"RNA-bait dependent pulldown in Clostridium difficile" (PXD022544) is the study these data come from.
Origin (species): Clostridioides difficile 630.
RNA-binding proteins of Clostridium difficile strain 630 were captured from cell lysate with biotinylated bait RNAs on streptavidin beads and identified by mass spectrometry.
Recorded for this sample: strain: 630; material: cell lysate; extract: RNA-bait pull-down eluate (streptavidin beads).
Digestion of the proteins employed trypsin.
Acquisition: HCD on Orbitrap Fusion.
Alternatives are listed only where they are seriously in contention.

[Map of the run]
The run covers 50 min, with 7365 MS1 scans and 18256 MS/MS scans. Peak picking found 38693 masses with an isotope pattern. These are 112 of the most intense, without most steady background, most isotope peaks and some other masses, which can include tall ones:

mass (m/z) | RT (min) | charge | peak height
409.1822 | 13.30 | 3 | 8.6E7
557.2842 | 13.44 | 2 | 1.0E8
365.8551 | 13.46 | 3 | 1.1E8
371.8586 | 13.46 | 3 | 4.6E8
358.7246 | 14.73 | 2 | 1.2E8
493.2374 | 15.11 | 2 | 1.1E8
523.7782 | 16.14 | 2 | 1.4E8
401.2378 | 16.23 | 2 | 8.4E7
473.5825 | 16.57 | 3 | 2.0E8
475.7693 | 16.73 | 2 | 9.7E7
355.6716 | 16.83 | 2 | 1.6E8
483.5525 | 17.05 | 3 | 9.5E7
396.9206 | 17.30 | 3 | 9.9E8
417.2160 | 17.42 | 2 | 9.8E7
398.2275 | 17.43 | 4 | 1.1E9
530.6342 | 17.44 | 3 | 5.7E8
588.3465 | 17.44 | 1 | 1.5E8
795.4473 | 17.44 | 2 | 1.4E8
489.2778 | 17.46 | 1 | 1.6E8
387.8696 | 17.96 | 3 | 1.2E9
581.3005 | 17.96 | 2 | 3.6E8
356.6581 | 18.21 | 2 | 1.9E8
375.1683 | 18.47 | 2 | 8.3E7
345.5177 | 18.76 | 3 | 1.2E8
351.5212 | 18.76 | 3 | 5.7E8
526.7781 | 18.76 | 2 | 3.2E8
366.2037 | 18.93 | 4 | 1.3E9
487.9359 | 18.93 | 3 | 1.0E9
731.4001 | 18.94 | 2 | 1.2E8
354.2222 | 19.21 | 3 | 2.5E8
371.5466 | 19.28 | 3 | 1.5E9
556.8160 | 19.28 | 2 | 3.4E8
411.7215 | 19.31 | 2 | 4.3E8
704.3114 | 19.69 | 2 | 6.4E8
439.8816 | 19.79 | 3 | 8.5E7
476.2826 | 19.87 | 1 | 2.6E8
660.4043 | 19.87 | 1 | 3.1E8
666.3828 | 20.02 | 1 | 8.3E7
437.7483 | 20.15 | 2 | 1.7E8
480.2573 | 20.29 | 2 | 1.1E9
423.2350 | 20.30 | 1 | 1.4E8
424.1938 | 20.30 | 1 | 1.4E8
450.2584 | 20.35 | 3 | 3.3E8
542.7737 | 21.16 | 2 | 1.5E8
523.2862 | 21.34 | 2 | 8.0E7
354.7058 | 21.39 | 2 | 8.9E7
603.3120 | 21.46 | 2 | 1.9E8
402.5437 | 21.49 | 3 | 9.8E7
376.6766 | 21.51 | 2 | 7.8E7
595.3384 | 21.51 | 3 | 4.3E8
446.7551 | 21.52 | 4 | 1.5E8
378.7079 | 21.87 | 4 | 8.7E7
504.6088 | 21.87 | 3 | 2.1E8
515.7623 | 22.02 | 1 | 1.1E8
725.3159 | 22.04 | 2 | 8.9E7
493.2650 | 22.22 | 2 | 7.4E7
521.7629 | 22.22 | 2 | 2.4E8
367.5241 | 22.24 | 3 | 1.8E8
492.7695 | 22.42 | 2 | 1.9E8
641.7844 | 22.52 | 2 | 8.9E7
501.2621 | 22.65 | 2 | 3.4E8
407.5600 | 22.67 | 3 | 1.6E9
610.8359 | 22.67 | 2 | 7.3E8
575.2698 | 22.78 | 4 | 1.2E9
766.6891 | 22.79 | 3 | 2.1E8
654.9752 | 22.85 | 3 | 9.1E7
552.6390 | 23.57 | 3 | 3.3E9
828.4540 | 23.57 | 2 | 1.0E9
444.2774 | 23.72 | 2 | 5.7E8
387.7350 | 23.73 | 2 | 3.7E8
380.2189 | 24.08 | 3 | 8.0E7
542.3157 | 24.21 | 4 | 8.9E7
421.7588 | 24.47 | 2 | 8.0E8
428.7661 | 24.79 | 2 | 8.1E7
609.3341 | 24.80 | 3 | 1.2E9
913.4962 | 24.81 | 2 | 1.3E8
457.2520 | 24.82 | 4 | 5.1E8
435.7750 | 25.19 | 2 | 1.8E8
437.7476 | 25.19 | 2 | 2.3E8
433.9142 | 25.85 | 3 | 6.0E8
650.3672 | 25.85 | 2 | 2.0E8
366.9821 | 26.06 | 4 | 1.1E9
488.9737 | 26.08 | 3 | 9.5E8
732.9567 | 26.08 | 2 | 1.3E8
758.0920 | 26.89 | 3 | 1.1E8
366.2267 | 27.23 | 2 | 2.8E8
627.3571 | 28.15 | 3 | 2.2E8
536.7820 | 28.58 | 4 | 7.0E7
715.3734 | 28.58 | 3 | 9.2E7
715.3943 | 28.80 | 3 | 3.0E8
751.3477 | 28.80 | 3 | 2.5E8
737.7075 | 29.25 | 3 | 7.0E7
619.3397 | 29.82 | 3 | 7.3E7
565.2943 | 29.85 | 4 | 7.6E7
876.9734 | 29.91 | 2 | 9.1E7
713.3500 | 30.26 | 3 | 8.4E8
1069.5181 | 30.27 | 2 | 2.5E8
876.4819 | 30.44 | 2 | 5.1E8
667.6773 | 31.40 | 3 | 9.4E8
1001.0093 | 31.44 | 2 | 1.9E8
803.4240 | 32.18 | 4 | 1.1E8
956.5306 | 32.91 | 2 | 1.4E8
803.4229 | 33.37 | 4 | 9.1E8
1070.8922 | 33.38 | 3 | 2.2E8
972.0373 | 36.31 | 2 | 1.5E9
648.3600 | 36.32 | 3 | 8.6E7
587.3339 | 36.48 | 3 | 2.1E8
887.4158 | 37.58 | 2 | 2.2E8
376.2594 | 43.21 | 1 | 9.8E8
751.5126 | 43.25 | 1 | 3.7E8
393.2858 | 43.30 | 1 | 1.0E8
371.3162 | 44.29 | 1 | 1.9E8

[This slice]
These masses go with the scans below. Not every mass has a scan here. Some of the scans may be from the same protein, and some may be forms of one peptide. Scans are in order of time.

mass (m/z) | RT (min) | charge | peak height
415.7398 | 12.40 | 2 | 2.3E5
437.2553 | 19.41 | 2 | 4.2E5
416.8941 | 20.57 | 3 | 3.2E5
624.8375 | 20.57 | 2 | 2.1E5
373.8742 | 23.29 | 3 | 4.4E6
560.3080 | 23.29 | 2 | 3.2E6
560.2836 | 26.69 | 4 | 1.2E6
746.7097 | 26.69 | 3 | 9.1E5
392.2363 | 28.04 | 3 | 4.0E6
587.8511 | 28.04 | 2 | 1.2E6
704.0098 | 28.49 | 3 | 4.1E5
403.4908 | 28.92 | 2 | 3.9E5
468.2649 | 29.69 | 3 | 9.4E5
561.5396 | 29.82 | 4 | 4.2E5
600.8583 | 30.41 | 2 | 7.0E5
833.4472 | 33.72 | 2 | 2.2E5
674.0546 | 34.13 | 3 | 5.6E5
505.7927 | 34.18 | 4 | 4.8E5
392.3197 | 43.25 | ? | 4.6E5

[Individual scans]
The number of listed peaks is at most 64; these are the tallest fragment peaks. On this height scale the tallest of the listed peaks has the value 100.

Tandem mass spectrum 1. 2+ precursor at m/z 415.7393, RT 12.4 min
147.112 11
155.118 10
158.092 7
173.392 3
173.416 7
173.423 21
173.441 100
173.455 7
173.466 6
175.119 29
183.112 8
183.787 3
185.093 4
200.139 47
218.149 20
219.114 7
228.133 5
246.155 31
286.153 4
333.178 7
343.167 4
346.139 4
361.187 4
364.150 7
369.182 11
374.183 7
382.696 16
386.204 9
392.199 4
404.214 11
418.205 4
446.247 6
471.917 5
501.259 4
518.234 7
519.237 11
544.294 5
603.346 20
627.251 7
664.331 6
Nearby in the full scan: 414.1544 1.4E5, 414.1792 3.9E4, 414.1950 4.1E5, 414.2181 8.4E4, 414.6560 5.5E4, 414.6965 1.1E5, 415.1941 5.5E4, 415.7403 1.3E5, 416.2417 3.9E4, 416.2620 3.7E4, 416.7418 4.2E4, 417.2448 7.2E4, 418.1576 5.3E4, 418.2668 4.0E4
Best candidate: NIAKADAK (98%)
Annotated peaks:
200.139,a2
218.149,y2
603.346,y6
404.214,y4
147.112,y1
386.204,y4-H2O
333.178,y3
228.133,b2

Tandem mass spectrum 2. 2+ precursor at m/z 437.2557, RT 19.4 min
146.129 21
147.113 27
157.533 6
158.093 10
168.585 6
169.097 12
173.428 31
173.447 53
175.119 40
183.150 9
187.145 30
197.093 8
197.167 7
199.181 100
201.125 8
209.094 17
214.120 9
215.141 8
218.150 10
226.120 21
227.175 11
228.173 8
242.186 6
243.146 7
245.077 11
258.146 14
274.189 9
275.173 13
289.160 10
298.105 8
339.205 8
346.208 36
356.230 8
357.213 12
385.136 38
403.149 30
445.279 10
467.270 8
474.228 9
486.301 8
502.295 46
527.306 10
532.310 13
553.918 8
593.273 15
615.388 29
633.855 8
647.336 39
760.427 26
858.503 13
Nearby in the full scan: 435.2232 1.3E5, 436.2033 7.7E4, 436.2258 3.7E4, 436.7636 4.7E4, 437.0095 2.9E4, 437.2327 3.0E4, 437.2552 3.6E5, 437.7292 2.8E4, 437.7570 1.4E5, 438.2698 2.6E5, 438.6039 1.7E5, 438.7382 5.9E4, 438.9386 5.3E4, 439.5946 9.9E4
Best candidate: no reliable match

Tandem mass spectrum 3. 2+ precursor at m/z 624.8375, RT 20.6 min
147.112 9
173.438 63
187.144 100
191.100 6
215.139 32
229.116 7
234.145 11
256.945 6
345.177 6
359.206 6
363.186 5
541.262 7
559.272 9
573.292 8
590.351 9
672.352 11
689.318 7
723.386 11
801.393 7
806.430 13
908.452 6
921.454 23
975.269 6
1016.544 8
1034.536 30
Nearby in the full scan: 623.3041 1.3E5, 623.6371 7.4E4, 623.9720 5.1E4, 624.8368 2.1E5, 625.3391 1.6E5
Best candidate: TIIDTDKVESK (99%)
Annotated peaks:
187.144,a2
215.139,b2
1034.536,y9
921.454,y8
806.430,y7
234.145,y2
147.112,y1
590.351,y5
345.177,y3-H2O
363.186,y3

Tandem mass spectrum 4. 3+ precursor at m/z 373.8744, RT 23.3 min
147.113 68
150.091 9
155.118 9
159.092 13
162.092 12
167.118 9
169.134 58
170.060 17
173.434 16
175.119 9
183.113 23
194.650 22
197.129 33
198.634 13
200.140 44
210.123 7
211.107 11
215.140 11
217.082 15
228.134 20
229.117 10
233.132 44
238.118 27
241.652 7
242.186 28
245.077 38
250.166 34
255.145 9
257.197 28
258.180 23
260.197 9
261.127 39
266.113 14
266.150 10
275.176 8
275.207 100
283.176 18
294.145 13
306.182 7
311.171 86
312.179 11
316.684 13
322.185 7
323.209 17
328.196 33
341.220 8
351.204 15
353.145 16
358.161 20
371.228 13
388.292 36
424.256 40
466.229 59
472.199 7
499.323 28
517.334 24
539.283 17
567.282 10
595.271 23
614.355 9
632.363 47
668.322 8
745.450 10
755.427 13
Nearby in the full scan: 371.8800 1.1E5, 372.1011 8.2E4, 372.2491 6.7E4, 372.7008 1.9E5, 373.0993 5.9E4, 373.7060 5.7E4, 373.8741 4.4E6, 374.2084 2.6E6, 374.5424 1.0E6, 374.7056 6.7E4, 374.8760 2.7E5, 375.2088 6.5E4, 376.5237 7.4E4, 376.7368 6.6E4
Best candidate: M(ox)LNIDEIKK (99%)
Annotated peaks:
275.207,y2
311.171,b3-CH4SO
147.113,y1
632.363,y5
233.132,a2
424.256,b4-CH4SO
261.127,b2
388.292,y3
250.166,y4-H2O²⁺
197.129,b2-CH4SO
257.197,y2-H2O
499.323,y4-H2O
517.334,y4
258.180,y2-NH3
194.650,y3²⁺
358.161,internal IDE
539.283,b5-CH4SO
316.684,y5²⁺
371.228,internal EIK
745.450,y6
614.355,y5-H2O
341.220,internal LNI
668.322,b6-CH4SO

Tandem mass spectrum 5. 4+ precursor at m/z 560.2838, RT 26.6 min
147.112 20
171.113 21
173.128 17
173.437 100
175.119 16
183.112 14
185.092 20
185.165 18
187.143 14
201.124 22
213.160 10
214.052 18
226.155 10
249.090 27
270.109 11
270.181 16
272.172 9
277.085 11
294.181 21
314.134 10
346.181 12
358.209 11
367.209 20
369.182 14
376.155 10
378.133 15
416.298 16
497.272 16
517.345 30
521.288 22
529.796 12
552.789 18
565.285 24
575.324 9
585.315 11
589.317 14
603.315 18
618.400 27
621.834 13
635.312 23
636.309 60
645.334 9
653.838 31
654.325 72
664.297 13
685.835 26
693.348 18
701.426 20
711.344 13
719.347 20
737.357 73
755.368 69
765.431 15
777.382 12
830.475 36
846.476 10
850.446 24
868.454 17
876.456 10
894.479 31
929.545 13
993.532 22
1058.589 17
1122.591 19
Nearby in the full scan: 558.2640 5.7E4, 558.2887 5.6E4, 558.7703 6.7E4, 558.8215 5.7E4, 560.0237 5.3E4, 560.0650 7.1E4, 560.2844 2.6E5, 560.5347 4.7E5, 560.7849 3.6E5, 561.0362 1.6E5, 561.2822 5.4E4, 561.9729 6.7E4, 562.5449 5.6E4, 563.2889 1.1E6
Best candidate: EVRPGDTLTM(ox)EVEM(ox)TTLRK (99%)
Annotated peaks:
737.357,b13²⁺
654.325,b6
755.368,b7
636.309,b6-H2O
830.475,y7-CH4SO
894.479,y7
653.838,y11-CH4SO²⁺
517.345,y4
249.090,internal TM(ox)
618.400,y5
685.835,y11²⁺
850.446,b8-H2O
635.312,y10²⁺
201.124,a2
521.288,b5-H2O
993.532,y8
701.426,y6-CH4SO
147.112,y1
367.209,b3-H2O
1122.591,y9
603.315,y10-CH4SO²⁺
552.789,y9-H2O²⁺
868.454,b8
1058.589,y9-CH4SO
416.298,y3
497.272,y8²⁺
765.431,y6
378.133,internal TM(ox)E
369.182,b7-H2O²⁺
929.545,y8-CH4SO
270.109,internal PGD
277.085,internal M(ox)E
876.456,y7-H2O
376.155,internal M(ox)EV

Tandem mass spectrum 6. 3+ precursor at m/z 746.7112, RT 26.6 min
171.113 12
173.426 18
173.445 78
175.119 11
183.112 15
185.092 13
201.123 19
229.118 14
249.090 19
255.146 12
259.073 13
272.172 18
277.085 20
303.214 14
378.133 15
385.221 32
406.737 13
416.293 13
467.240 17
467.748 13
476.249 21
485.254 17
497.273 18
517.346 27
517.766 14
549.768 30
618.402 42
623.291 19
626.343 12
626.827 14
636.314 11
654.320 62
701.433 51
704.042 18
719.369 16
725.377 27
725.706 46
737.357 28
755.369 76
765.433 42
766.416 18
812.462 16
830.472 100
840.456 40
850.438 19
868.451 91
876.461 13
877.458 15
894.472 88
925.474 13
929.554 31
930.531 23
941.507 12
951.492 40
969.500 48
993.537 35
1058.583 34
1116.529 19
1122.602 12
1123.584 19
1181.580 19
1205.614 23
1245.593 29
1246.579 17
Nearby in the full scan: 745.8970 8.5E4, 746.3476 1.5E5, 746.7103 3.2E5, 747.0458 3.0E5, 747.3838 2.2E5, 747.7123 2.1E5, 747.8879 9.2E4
The same neutral mass as scan 5, at another charge and at about the same time. Recurring here: scan 5's y3, y4, y5, y6, y7, y8, y8²⁺ and y9.
Best candidate: EVRPGDTLTM(ox)EVEM(ox)TTLRK (99%)
Annotated peaks:
830.472,y7-CH4SO
868.451,b8
894.472,y7
755.369,b7
654.320,b6
701.433,y6-CH4SO
969.500,b9
725.706,precursor-CH4SO³⁺ iso1
765.433,y6
618.402,y5
951.492,b9-H2O
840.456,a8
993.537,y8
1058.583,y9-CH4SO
385.221,b3
549.768,b10-H2O²⁺
1245.593,b11
737.357,b13²⁺
725.377,precursor-CH4SO³⁺
517.346,y4
1205.614,y10-CH4SO
476.249,b9-H2O²⁺
277.085,internal M(ox)E
1116.529,b10
249.090,internal TM(ox)
850.438,b8-H2O
201.123,a2
623.291,b11²⁺
1181.580,b11-CH4SO
497.273,y8²⁺
485.254,b9²⁺
877.458,y7-NH3
378.133,internal TM(ox)E
303.214,y2
229.118,b2
876.461,y7-H2O
259.073,internal M(ox)E-H2O
416.293,y3
1122.602,y9
941.507,a9
636.314,b6-H2O

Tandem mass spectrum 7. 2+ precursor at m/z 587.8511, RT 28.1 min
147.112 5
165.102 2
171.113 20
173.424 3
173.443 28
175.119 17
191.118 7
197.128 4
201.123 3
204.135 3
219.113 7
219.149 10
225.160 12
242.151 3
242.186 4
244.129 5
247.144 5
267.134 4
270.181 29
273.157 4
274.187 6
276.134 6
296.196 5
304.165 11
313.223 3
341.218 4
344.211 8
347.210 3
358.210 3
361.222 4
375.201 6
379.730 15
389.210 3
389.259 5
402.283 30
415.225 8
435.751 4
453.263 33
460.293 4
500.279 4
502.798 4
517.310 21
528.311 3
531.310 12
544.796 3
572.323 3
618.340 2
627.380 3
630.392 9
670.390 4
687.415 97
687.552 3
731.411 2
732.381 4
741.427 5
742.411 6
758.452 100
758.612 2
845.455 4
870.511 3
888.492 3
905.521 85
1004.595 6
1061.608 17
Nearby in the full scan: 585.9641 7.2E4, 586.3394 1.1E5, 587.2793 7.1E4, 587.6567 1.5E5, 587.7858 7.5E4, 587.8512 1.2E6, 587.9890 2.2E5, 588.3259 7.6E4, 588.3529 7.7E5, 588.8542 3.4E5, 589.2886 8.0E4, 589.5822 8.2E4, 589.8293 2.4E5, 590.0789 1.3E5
Best candidate: LGVFAGIDKVR (99%)
Annotated peaks:
758.452,y7
687.415,y6
905.521,y8
453.263,y8²⁺
402.283,y3
270.181,b3
517.310,y4
171.113,b2
175.119,y1
1061.608,y10
379.730,y7²⁺
531.310,y10²⁺
304.165,internal GVF
219.149,internal VF-CO
630.392,y5
344.211,y6²⁺
191.118,internal FA-CO
219.113,internal FA
375.201,internal GVFA
1004.595,y9
274.187,y2
276.134,internal FAG
247.144,internal VF
741.427,y7-NH3
244.129,internal DK
500.279,y4-NH3
502.798,y9²⁺
670.390,y6-NH3
242.186,a3
888.492,y8-NH3
242.151,internal AGI

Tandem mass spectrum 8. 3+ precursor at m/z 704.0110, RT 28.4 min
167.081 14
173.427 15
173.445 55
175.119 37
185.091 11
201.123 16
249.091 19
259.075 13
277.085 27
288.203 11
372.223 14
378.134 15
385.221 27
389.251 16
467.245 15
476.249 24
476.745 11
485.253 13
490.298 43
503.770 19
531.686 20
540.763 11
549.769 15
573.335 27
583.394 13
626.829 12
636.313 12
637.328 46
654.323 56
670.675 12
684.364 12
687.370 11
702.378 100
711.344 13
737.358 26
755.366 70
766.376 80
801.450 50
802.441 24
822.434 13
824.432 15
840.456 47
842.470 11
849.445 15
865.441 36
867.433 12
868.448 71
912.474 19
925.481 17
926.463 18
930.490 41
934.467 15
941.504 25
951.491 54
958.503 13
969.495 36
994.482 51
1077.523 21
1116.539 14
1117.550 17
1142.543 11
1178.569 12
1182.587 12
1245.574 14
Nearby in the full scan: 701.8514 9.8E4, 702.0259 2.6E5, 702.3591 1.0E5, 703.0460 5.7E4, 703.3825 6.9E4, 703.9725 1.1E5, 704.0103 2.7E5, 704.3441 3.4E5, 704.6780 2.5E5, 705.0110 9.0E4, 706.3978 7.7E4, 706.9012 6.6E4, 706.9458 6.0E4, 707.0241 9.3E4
Compared with scan 5, the neutral mass is about 128.09 Da lighter. Recurring here: scan 5's b6, b7, b8 and b13²⁺. Moved by the same mass: that scan's y3 to 288.203 (y2 here), y4 to 389.251 (y3 here), y5 to 490.298 (y4 here), y6 to 637.328 (y5 here), y7 to 766.376 (y6 here).
Best candidate: EVRPGDTLTM(ox)EVEM(ox)TTLR (99%)
Annotated peaks:
702.378,y6-CH4SO
766.376,y6
868.448,b8
755.366,b7
654.323,b6
951.491,b9-H2O
994.482,y8
801.450,y7-CH4SO
840.456,a8
637.328,y5
490.298,y4
930.490,y8-CH4SO
175.119,y1
969.495,b9
865.441,y7
277.085,internal M(ox)E
573.335,y5-CH4SO
385.221,b3
737.358,b13²⁺
941.504,a9
476.249,b9-H2O²⁺
1077.523,y9-CH4SO
249.091,internal TM(ox)
1117.550,b10 iso1
389.251,y3
201.123,a2
378.134,internal TM(ox)E
549.769,b10-H2O²⁺
1245.574,b11
372.223,y3-NH3
1116.539,b10
485.253,b9²⁺
259.075,internal M(ox)E-H2O
1178.569,y10-CH4SO
636.313,b6-H2O
288.203,y2
476.745,b9-NH3²⁺

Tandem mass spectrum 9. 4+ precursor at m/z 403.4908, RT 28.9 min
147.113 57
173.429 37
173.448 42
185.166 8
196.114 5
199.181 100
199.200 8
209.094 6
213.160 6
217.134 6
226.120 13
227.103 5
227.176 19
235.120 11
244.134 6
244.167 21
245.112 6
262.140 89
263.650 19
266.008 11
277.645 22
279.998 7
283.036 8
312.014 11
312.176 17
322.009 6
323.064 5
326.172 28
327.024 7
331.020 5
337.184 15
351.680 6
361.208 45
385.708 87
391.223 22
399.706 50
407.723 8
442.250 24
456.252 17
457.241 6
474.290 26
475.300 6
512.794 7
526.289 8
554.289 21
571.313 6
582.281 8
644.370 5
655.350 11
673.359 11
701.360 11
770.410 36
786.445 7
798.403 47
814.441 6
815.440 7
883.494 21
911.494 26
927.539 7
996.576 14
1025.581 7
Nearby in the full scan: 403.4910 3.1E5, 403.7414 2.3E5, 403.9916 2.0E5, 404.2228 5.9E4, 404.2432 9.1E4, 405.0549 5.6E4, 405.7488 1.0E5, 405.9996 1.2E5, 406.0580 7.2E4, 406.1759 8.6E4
Best candidate: LIPHRYPFLLVDK (95%)
Annotated peaks:
199.181,a2
262.140,y2
147.113,y1
798.403,internal PHRYPF
361.208,y3
474.290,y4
391.223,internal PHR
227.176,b2
512.794,b8²⁺
245.112,y2-NH3
644.370,y10²⁺

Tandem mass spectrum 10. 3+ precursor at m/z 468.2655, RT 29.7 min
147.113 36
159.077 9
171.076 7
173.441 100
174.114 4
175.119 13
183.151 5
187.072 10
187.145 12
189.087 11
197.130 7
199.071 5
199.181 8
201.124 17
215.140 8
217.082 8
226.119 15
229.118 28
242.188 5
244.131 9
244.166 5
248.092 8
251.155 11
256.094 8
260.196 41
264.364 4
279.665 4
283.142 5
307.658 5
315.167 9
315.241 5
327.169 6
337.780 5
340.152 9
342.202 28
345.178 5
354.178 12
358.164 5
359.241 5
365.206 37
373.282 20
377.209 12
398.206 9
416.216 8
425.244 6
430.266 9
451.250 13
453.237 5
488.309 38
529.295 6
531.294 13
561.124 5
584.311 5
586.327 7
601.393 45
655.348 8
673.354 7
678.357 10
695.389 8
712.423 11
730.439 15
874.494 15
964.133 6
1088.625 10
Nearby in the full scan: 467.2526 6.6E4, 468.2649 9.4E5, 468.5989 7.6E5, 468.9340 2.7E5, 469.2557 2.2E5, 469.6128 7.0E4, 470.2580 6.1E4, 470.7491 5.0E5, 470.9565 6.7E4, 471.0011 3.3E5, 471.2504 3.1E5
Best candidate: ADKTLGSELDLLK (99%)
Annotated peaks:
601.393,y5
260.196,y2
488.309,y4
147.113,y1
342.202,internal LDL
373.282,y3
730.439,y6
874.494,y8
187.145,y3²⁺
712.423,y6-H2O
187.072,b2
1088.625,y10
315.167,b3
340.152,internal ELD-H2O
398.206,b4-H2O
159.077,a2
416.216,b4
655.348,b7-H2O
586.327,b6
673.354,b7
327.169,internal DKT-H2O
529.295,b5
345.178,internal DKT
242.188,y2-H2O
358.164,internal ELD

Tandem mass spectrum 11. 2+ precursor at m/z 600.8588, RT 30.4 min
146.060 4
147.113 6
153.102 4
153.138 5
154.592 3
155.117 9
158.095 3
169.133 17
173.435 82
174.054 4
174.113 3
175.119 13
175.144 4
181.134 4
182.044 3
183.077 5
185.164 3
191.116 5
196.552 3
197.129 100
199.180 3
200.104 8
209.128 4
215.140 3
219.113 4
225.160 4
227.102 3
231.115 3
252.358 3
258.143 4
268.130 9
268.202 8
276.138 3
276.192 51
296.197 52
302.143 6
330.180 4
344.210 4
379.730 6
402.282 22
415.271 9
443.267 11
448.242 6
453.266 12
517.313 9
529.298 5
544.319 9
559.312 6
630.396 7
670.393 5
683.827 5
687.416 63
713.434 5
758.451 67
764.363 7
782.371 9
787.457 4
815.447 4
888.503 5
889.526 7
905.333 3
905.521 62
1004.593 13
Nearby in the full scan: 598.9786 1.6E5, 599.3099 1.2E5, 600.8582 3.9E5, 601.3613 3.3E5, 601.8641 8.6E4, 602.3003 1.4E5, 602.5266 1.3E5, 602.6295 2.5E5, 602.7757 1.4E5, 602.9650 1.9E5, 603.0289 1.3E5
Compared with scan 7, this peptide measures about 26.02 Da heavier. Recurring here: scan 7's y5, y6, y6²⁺, y7, y7²⁺, y8, y8²⁺ and y9. Moved by the same mass: that scan's b2 to 197.129, b3 to 296.197.
Best candidate: (+26)-LGVFAGIDKVR (70%) or anything else (30%)
Annotated peaks:
197.129,b2
758.451,y7
687.416,y6
905.521,y8
296.197,b3
402.282,y3
169.133,a2
1004.593,y9
175.119,y1
453.266,y8²⁺
443.267,b4
415.271,a4
517.313,y4
268.202,a3
630.396,y5
379.730,y7²⁺
191.116,internal FA-CO
670.393,y6-NH3
888.503,y8-NH3
219.113,internal FA
344.210,y6²⁺
158.095,y1-NH3

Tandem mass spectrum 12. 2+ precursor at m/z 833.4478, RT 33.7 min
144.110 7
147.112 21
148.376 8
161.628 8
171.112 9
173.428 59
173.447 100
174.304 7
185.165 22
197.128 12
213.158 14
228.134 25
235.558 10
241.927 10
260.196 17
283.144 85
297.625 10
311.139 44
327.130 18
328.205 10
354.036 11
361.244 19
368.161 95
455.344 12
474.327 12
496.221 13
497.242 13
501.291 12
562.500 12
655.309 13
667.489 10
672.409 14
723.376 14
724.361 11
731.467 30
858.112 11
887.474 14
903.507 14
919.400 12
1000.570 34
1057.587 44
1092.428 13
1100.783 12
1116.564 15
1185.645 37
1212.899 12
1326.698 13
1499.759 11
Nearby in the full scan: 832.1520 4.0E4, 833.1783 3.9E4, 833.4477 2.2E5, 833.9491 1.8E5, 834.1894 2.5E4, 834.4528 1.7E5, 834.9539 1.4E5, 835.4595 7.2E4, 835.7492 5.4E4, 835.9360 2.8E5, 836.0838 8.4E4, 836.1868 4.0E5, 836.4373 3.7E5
Best candidate: FYGIGAGPGDGSLLTIK (99%)
Annotated peaks:
368.161,b3
283.144,a2
311.139,b2
1057.587,y11
1185.645,y13
1000.570,y10
731.467,y7
228.134,internal GIG
147.112,y1
361.244,y3
327.130,internal GPGD
260.196,y2
903.507,y9
474.327,y4
171.112,internal GI

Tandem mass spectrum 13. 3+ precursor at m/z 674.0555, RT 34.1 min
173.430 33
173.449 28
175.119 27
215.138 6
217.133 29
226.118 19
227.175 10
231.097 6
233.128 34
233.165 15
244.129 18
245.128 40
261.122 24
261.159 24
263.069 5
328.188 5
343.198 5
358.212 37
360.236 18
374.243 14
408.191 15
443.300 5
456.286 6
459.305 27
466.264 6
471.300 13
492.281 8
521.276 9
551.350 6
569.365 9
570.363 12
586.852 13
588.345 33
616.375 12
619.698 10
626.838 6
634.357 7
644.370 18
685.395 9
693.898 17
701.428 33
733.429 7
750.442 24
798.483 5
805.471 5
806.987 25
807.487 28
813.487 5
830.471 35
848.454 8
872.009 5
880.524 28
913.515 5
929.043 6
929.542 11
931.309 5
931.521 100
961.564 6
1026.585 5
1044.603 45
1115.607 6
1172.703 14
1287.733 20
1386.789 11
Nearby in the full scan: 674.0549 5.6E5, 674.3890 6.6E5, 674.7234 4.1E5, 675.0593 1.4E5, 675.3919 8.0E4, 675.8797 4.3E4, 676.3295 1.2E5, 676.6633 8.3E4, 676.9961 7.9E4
Best candidate: YPFLLVDKITELEVGKR (99%)
Annotated peaks:
931.521,y8
1044.603,y9
245.128,internal PF
358.212,internal PFL
830.471,y7
233.128,a2
588.345,y5
701.428,y6
217.133,internal PF-CO
880.524,y15²⁺
807.487,y14²⁺ iso1
175.119,y1
459.305,y4
806.987,y14²⁺
750.442,y13²⁺
261.122,b2
261.159,internal FL
1287.733,y11
644.370,y11²⁺
360.236,y3
244.129,internal DK
693.898,y12²⁺
408.191,b3
233.165,internal FL-CO
374.243,internal FLL
1172.703,y10
586.852,y10²⁺
570.363,internal PFLLV
1386.789,y12
929.542,y16²⁺ iso1
619.698,y16³⁺
227.175,internal LL
521.276,b4
685.395,y12-NH3²⁺
848.454,b7
634.357,b5
733.429,b6
231.097,internal TE
215.138,internal IT
929.043,y16²⁺
466.264,y8²⁺
343.198,internal VDK
1026.585,y9-H2O
913.515,y8-H2O
872.009,y15-NH3²⁺
328.188,internal LVD

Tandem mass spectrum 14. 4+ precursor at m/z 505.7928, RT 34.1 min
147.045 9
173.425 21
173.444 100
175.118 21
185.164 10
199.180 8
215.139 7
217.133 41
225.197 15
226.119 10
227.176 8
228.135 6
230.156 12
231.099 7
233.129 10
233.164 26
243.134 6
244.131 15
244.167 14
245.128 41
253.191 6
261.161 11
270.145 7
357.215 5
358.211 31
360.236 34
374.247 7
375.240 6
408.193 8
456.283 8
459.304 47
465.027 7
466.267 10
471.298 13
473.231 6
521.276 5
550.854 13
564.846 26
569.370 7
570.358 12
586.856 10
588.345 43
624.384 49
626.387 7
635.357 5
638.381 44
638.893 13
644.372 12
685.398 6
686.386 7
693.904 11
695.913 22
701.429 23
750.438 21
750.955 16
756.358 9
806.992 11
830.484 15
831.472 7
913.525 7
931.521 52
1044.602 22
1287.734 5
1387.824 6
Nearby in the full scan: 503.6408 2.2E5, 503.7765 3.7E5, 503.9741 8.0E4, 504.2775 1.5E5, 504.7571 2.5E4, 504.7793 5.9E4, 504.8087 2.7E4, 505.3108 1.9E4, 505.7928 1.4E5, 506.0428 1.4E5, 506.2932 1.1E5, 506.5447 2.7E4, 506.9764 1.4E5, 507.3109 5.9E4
The same neutral mass as scan 13, in a different charge state and at about the same time. The peaks in common include scan 13's y8²⁺, y9, y10²⁺, y11, y11²⁺, y12²⁺, y13²⁺ and y14²⁺.
Best candidate: YPFLLVDKITELEVGKR (99%)
Annotated peaks:
931.521,y8
459.304,y4
588.345,y5
360.236,y3
358.211,internal PFL
701.429,y6
1044.602,y9
175.118,y1
750.438,y13²⁺
830.484,y7
471.298,internal PFLL
230.156,y4²⁺
644.372,y11²⁺
806.992,y14²⁺
693.904,y12²⁺
233.129,a2
466.267,y8²⁺
586.856,y10²⁺
456.283,internal LVDK
408.193,b3
374.247,internal FLL
465.027,y16⁴⁺
913.525,y8-H2O
685.398,y12-NH3²⁺
357.215,internal DKI
1287.734,y11
635.357,y11-H2O²⁺
521.276,b4

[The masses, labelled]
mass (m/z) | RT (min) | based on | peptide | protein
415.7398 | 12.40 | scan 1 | NIAKADAK | fabZ
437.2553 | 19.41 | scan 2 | unknown | -
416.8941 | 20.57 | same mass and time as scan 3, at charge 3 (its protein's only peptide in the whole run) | TIIDTDKVESK | ansB (rests on one peptide)
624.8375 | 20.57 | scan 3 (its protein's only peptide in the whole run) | TIIDTDKVESK | ansB (rests on one peptide)
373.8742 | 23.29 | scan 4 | M(ox)LNIDEIKK | fabZ
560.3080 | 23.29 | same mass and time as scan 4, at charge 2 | M(ox)LNIDEIKK | fabZ
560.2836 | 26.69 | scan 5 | EVRPGDTLTM(ox)EVEM(ox)TTLRK | fabZ
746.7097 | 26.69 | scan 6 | EVRPGDTLTM(ox)EVEM(ox)TTLRK | fabZ
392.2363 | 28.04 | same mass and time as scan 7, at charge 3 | LGVFAGIDKVR | fabZ
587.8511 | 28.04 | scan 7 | LGVFAGIDKVR | fabZ
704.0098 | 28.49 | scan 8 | EVRPGDTLTM(ox)EVEM(ox)TTLR | fabZ
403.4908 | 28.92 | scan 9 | LIPHRYPFLLVDK | fabZ
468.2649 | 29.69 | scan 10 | ADKTLGSELDLLK | ychF
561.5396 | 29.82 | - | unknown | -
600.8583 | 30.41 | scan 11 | (+26)-LGVFAGIDKVR (uncertain) | fabZ, if the peptide is right
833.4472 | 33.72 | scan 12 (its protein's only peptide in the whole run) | FYGIGAGPGDGSLLTIK | cbiK (rests on one peptide)
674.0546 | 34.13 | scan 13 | YPFLLVDKITELEVGKR | fabZ
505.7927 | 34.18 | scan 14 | YPFLLVDKITELEVGKR | fabZ
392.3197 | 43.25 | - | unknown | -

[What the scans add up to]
- Scans 1, 4, 5, 6, 7, 8, 9, 13 and 14: 7 peptides of 3-hydroxyacyl-[acyl-carrier-protein] dehydratase FabZ (fabZ, Q18CL9). These scans cover residues 1-31, 82-92 and 96-122 of its 142 residues. Scan 11 may belong here too.